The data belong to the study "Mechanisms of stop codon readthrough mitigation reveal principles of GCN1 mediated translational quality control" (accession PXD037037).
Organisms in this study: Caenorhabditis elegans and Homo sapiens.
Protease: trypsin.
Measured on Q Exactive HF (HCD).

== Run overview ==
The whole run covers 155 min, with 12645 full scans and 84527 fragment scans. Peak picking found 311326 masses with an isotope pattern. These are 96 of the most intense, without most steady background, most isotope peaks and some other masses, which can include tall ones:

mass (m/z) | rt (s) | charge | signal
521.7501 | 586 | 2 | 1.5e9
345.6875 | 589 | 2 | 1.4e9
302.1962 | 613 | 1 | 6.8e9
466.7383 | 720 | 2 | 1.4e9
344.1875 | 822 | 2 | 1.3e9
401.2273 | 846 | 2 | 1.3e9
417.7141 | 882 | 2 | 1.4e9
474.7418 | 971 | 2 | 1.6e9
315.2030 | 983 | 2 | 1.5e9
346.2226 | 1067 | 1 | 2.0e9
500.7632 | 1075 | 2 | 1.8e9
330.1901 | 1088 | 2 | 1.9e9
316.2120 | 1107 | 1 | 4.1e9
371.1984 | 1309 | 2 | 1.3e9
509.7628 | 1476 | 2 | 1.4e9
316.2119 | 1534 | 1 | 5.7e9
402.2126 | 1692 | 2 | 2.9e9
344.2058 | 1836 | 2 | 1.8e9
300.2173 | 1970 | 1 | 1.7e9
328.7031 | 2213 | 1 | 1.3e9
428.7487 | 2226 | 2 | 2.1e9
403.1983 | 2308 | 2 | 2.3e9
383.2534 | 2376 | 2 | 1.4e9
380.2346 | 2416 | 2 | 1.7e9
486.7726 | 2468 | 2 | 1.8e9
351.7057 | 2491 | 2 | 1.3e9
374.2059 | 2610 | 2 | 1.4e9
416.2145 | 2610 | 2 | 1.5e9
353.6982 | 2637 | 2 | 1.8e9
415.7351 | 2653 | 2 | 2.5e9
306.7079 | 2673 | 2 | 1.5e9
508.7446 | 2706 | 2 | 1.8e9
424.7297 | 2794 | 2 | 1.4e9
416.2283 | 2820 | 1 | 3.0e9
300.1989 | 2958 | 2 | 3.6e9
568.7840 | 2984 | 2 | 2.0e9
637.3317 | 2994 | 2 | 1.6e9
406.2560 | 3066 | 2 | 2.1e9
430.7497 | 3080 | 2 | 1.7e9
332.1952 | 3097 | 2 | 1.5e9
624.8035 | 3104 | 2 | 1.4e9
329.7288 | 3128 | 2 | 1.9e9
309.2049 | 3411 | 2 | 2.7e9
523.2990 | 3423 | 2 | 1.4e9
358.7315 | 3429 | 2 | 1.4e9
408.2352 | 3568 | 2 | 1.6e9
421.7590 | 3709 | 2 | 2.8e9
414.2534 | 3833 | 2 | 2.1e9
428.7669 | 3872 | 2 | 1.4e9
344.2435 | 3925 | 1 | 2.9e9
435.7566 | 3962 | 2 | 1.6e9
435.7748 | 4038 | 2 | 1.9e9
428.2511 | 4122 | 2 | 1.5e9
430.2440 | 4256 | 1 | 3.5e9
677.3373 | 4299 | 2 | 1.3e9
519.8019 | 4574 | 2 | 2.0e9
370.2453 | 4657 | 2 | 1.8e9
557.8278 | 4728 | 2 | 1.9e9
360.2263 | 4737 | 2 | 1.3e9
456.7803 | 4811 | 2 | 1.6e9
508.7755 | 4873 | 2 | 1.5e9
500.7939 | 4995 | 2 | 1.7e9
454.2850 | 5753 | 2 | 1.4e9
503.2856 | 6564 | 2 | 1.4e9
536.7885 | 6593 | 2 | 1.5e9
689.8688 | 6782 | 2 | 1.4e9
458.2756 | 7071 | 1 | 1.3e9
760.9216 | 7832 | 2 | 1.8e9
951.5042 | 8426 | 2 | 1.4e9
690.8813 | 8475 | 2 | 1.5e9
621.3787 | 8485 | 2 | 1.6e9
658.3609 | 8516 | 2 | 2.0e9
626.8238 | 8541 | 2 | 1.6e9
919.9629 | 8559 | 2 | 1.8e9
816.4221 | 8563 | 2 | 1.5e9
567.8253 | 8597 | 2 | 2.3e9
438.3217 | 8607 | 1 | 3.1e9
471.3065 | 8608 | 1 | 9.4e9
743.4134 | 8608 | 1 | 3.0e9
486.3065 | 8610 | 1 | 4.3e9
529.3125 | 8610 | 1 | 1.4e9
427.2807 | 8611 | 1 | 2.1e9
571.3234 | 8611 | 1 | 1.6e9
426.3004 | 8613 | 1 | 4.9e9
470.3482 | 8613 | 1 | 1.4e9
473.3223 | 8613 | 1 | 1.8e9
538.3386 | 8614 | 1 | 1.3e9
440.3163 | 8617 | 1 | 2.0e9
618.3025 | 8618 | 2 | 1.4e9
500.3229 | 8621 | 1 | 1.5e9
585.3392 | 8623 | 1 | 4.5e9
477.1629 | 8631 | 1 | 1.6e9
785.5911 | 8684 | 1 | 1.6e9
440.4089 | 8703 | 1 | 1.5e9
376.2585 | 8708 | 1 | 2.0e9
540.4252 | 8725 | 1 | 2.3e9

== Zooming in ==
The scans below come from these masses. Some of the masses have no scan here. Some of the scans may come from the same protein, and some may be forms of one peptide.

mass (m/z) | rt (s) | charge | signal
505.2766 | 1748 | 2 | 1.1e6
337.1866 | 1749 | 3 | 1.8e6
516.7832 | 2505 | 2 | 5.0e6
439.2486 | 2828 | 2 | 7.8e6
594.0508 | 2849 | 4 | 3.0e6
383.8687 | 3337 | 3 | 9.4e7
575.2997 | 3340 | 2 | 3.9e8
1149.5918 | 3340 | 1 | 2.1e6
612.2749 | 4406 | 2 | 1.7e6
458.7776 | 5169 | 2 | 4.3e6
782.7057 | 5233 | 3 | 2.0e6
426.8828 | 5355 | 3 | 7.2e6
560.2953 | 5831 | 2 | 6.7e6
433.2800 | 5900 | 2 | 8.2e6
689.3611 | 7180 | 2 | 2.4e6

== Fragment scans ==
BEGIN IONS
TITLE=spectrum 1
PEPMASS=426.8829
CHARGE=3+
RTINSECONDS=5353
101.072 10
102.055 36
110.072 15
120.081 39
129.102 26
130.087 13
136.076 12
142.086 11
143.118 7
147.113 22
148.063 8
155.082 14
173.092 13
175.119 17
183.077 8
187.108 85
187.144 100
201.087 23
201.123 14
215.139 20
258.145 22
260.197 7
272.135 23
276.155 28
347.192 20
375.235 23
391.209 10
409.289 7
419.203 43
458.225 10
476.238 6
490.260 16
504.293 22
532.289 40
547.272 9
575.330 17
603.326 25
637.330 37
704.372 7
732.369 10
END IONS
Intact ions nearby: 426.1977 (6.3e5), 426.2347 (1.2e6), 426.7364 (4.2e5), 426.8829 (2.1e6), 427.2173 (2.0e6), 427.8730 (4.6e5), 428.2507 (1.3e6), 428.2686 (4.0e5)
Assignments: 276.16 -> y2; 347.19 -> y3; 476.24 -> y4; 547.27 -> y5; 272.14 -> b2; 419.20 -> b3; 532.29 -> b4; 603.33 -> b5; 732.37 -> b6; 258.15 -> y2-18; 458.23 -> y4-18; 391.21 -> a3; 504.29 -> a4; 575.33 -> a5; 704.37 -> a6; 102.06 -> immonium E; 120.08 -> immonium F
Peptide: RDFLAEAEAK[Carboxymethyl]A (confidence 70%)

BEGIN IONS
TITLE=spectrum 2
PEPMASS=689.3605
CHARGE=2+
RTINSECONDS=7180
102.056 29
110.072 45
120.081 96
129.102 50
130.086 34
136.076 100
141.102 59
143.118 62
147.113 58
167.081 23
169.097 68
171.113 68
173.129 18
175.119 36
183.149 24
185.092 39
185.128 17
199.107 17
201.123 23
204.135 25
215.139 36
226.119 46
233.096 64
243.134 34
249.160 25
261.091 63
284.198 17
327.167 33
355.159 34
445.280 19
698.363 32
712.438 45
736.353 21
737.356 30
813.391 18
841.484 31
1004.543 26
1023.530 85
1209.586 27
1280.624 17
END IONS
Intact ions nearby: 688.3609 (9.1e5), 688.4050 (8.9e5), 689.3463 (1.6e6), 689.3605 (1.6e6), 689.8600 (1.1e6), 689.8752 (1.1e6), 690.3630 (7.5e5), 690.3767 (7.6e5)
Assignments: 147.11 -> y1; 445.28 -> y4; 712.44 -> y7; 841.48 -> y8; 1004.54 -> y9; 261.09 -> b2; 129.10 -> y1-18; 130.09 -> y1-17; 102.06 -> a1; 233.10 -> a2; 136.08 -> immonium Y
Peptide: EMLYEGPINALK (confidence 99%)

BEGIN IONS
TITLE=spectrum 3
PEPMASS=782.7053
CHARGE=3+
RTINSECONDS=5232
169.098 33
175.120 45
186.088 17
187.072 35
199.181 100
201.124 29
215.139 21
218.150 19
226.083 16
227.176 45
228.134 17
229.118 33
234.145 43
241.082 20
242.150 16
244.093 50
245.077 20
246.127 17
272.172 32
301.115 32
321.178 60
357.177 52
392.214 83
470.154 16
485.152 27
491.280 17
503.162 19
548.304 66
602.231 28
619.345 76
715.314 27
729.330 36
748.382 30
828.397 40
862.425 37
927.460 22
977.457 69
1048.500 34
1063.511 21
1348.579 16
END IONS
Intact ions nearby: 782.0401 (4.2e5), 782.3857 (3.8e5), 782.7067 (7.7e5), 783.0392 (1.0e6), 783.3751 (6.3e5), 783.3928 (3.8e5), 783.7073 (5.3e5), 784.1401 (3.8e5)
Assignments: 234.15 -> y2; 321.18 -> y3; 392.21 -> y4; 491.28 -> y5; 548.30 -> y6; 619.35 -> y7; 748.38 -> y8; 862.43 -> y9; 977.46 -> y10; 1048.50 -> y11; 1348.58 -> y14; 227.18 -> b2; 729.33 -> b6; 828.40 -> b7; 927.46 -> b8; 199.18 -> a2; 186.09 -> int(NA); 187.07 -> int(GE); 226.08 -> int(EN-18); 228.13 -> int(VAG); 244.09 -> int(EN); 245.08 -> int(ED); 301.12 -> int(GEN); 357.18 -> int(VAGE); 503.16 -> int(EEED)
Peptide: LIEEEDVVAGENADNEAGVASSK (confidence 99%)

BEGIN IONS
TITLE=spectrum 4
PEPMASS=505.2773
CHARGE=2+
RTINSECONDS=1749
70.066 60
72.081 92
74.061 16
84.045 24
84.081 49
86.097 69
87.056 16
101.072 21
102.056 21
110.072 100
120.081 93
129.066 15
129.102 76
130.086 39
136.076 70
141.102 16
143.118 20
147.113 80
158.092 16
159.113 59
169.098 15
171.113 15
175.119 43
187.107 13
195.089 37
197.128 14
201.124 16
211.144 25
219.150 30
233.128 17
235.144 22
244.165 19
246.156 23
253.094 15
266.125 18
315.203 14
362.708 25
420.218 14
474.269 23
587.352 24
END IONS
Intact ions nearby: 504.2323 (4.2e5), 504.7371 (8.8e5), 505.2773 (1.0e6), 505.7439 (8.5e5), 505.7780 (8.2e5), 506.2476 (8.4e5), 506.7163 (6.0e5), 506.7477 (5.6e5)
Assignments: 175.12 -> y1; 246.16 -> y2; 474.27 -> y4; 587.35 -> y5; 362.71 -> y6(2+); 420.22 -> y7(2+); 171.11 -> b2; 158.09 -> y1-17; 143.12 -> a2; 72.08 -> immonium V; 84.05 -> immonium E-18; 86.10 -> immonium L/I; 102.06 -> immonium E; 110.07 -> immonium H
Peptide: VADHLVEAR (confidence 99%)

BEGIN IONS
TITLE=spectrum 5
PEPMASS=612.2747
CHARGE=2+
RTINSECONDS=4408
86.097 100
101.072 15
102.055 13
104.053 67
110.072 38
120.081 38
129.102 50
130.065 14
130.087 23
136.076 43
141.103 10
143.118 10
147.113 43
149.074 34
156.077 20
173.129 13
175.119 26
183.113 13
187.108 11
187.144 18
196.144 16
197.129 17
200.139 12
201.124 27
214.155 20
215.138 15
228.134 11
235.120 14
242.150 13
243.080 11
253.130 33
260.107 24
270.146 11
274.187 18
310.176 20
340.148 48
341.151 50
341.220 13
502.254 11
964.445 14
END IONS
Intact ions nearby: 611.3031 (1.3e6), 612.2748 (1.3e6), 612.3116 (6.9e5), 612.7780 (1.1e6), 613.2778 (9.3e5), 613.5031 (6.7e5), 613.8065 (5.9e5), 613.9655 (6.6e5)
Assignments: 147.11 -> y1; 310.18 -> y2; 964.45 -> y7; 260.11 -> b2; 129.10 -> y1-18; 130.09 -> y1-17; 243.08 -> b2-17; 101.07 -> immonium Q; 102.06 -> immonium E; 104.05 -> immonium M; 120.08 -> immonium F; 136.08 -> immonium Y
Peptide: MQYTFNEYK (confidence 90%)

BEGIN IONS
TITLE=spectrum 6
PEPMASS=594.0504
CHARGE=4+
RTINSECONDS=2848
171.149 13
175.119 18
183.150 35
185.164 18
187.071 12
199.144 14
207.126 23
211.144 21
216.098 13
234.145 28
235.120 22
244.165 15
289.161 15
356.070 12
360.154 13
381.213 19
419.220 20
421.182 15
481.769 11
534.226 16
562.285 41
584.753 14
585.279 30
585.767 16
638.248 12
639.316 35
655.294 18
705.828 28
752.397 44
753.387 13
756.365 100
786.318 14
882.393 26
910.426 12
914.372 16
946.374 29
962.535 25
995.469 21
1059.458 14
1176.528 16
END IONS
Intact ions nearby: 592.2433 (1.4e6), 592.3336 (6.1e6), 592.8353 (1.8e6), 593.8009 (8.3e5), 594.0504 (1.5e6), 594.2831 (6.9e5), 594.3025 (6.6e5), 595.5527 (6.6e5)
Assignments: 234.15 -> y2; 639.32 -> y6; 752.40 -> y7; 962.54 -> y9; 481.77 -> y9(2+); 756.37 -> b6; 910.43 -> b8; 1176.53 -> b10; 705.83 -> b12(2+); 421.18 -> int(PGHE); 655.29 -> int(PGHEPH)
Peptide: VQRQEDPGHEPHPLIGAYNSK at M+1 (confidence 90%)

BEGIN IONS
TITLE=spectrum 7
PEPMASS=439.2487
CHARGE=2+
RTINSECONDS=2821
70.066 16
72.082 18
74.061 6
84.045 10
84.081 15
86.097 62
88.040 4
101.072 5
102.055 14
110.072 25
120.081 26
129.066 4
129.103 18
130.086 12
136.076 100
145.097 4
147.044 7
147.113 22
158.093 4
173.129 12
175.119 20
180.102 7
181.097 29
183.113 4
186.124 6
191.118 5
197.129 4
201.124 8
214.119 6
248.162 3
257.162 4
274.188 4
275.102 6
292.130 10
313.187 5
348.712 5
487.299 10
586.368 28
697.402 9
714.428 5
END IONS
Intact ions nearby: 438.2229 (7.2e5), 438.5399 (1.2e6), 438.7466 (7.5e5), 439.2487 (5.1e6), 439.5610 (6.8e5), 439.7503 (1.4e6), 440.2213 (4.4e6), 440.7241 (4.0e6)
Assignments: 175.12 -> y1; 274.19 -> y2; 487.30 -> y4; 586.37 -> y5; 714.43 -> y6; 292.13 -> b2; 158.09 -> y1-17; 257.16 -> y2-17; 697.40 -> y6-17; 275.10 -> b2-17; 313.19 -> int(VNV); 72.08 -> immonium V; 84.05 -> immonium Q-17; 101.07 -> immonium Q; 136.08 -> immonium Y
Peptide: YQVNVVR (confidence 99%)

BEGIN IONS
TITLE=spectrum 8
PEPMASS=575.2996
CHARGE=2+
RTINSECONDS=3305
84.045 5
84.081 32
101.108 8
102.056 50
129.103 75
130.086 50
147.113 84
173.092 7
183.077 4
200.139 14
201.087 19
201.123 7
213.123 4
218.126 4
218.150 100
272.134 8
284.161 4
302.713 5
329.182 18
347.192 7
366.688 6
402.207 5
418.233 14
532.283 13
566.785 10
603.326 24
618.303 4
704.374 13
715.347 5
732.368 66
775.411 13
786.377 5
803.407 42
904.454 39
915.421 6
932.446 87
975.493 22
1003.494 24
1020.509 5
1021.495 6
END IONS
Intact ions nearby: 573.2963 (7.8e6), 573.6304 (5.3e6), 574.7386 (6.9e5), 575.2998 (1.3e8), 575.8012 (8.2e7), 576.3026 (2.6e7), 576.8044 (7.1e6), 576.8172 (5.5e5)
Assignments: 147.11 -> y1; 218.15 -> y2; 347.19 -> y3; 418.23 -> y4; 618.30 -> y6; 272.13 -> b2; 532.28 -> b4; 603.33 -> b5; 732.37 -> b6; 366.69 -> b6(2+); 803.41 -> b7; 402.21 -> b7(2+); 932.45 -> b8; 1003.49 -> b9; 129.10 -> y1-18; 130.09 -> y1-17; 200.14 -> y2-18; 201.12 -> y2-17; 329.18 -> y3-18; 975.49 -> y9-18; 715.35 -> b6-17; 786.38 -> b7-17; 915.42 -> b8-17; 704.37 -> a6; 775.41 -> a7; 904.45 -> a8; 566.79 -> p-17(2+); 173.09 -> int(AE-28); 183.08 -> int(AE-18); 201.09 -> int(AE); 84.05 -> immonium E-18; 84.08 -> immonium K-17; 101.11 -> immonium K; 102.06 -> immonium E
Peptide: RDFLAEAEAK (confidence 99%)

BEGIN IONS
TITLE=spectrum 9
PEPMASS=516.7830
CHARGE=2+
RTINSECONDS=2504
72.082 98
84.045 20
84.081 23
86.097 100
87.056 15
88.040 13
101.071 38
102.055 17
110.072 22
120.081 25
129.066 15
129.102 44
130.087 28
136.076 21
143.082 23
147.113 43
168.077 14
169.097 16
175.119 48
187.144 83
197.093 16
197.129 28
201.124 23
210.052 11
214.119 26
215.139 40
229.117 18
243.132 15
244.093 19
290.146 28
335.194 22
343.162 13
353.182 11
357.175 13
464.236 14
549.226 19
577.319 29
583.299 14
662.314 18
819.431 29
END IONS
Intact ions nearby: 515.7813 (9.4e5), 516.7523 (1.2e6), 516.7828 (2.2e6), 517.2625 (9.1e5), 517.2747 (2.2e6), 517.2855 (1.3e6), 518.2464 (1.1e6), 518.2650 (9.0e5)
Assignments: 147.11 -> y1; 335.19 -> y3; 464.24 -> y4; 577.32 -> y5; 214.12 -> b2; 343.16 -> b3; 129.10 -> y1-18; 130.09 -> y1-17; 197.09 -> b2-17; 357.18 -> int(NEI); 72.08 -> immonium V; 84.05 -> immonium E-18; 84.08 -> immonium K-17; 86.10 -> immonium L/I; 87.06 -> immonium N; 102.06 -> immonium E
Peptide: VNEIIESTK (confidence 99%)

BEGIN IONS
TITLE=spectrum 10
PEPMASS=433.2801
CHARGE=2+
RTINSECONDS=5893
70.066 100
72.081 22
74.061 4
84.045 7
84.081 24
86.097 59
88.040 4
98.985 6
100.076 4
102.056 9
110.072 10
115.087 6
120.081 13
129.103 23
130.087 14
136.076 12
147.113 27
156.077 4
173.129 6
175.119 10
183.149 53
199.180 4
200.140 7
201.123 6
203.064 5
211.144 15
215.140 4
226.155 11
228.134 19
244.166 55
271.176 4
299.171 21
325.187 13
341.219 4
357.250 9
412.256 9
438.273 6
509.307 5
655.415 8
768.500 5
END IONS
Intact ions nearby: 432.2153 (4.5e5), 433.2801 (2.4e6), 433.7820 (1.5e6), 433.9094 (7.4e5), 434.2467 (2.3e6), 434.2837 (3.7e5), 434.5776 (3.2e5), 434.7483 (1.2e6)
Assignments: 147.11 -> y1; 244.17 -> y2; 357.25 -> y3; 655.42 -> y6; 768.50 -> y7; 211.14 -> b2; 325.19 -> b3; 438.27 -> b4; 509.31 -> b5; 129.10 -> y1-18; 130.09 -> y1-17; 226.16 -> y2-18; 183.15 -> a2; 200.14 -> int(LN-28); 228.13 -> int(LN); 299.17 -> int(NLA); 341.22 -> int(LNL); 412.26 -> int(LNLA); 70.07 -> immonium P; 84.08 -> immonium K-17; 86.10 -> immonium L/I
Peptide: PLNLALPK (confidence 99%)

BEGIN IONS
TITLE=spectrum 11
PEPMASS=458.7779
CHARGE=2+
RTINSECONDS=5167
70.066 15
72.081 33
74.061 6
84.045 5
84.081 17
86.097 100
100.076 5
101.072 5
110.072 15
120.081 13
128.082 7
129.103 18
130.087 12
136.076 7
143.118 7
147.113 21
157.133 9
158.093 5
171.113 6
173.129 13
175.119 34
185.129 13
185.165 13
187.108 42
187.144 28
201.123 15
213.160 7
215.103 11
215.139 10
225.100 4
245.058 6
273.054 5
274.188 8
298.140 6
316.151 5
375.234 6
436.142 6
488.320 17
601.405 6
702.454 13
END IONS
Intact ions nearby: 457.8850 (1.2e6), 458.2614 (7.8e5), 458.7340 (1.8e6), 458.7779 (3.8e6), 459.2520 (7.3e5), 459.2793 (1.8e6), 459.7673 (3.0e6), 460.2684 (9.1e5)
Assignments: 175.12 -> y1; 375.23 -> y3; 488.32 -> y4; 601.41 -> y5; 702.45 -> y6; 215.10 -> b2; 316.15 -> b3; 158.09 -> y1-17; 298.14 -> b3-18; 187.11 -> a2; 173.13 -> int(VT-28); 185.17 -> int(LV-28); 187.14 -> int(TI-28); 201.12 -> int(VT); 213.16 -> int(LV); 215.14 -> int(TI); 72.08 -> immonium V; 74.06 -> immonium T; 86.10 -> immonium L/I
Peptide: DVTILVTR (confidence 98%)

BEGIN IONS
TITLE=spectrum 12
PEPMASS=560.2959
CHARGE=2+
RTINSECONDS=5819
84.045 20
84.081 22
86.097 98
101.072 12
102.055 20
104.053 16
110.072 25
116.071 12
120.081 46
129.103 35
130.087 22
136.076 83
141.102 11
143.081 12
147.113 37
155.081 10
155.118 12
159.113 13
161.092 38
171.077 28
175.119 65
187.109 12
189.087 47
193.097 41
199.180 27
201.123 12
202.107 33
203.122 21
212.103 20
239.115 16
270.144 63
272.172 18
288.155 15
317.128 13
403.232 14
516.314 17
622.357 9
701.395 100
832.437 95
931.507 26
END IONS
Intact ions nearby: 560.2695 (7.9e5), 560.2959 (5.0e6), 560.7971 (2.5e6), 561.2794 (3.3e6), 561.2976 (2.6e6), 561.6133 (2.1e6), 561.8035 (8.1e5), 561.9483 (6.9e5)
Assignments: 175.12 -> y1; 403.23 -> y3; 516.31 -> y4; 701.40 -> y6; 832.44 -> y7; 931.51 -> y8; 189.09 -> b2; 288.16 -> b3; 171.08 -> b2-18; 270.14 -> b3-18; 161.09 -> a2; 159.11 -> int(SV-28); 187.11 -> int(SV); 317.13 -> int(MGQ); 84.05 -> immonium Q-17; 86.10 -> immonium L/I; 101.07 -> immonium Q; 104.05 -> immonium M
Peptide: TSVMGQILDR (confidence 99%)

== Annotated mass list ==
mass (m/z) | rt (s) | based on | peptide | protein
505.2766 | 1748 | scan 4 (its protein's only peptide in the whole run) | VADHLVEAR | cogc-8 (rests on one peptide)
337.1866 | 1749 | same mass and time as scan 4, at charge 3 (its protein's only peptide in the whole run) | VADHLVEAR | cogc-8 (rests on one peptide)
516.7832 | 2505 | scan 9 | VNEIIESTK | Small-subunit processome Utp12 domain-containing protein (Q19433)
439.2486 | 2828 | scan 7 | YQVNVVR | ZK512.7
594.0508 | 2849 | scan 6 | VQRQEDPGHEPHPLIGAYNSK at M+1 | Small-subunit processome Utp12 domain-containing protein (Q19433)
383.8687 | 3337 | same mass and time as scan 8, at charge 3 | RDFLAEAEAK | rpl-3
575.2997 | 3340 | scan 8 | RDFLAEAEAK | rpl-3
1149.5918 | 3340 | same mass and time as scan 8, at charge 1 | RDFLAEAEAK | rpl-3
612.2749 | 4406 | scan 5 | MQYTFNEYK | smg-2
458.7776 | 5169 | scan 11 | DVTILVTR | Small-subunit processome Utp12 domain-containing protein (Q19433)
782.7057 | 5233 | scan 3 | LIEEEDVVAGENADNEAGVASSK | Small-subunit processome Utp12 domain-containing protein (Q19433)
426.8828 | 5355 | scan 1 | RDFLAEAEAK[Carboxymethyl]A (uncertain) | rpl-3, if the peptide is right
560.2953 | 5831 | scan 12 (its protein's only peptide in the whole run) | TSVMGQILDR | praf-3 (rests on one peptide)
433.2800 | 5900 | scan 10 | PLNLALPK | smg-2
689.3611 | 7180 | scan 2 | EMLYEGPINALK | smg-2

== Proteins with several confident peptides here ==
- Scans 2, 5 and 10: 3 peptides of Regulator of nonsense transcripts 1 (smg-2, O76512). These scans cover residues 870-889 and 910-918 of its 1069 residues.
- Scans 3, 6, 9 and 11: 4 peptides of Small-subunit processome Utp12 domain-containing protein (CELE_F13H8.2, Q19433). These scans cover residues 53-61, 335-342, 723-745 and 768-788 of its 929 residues.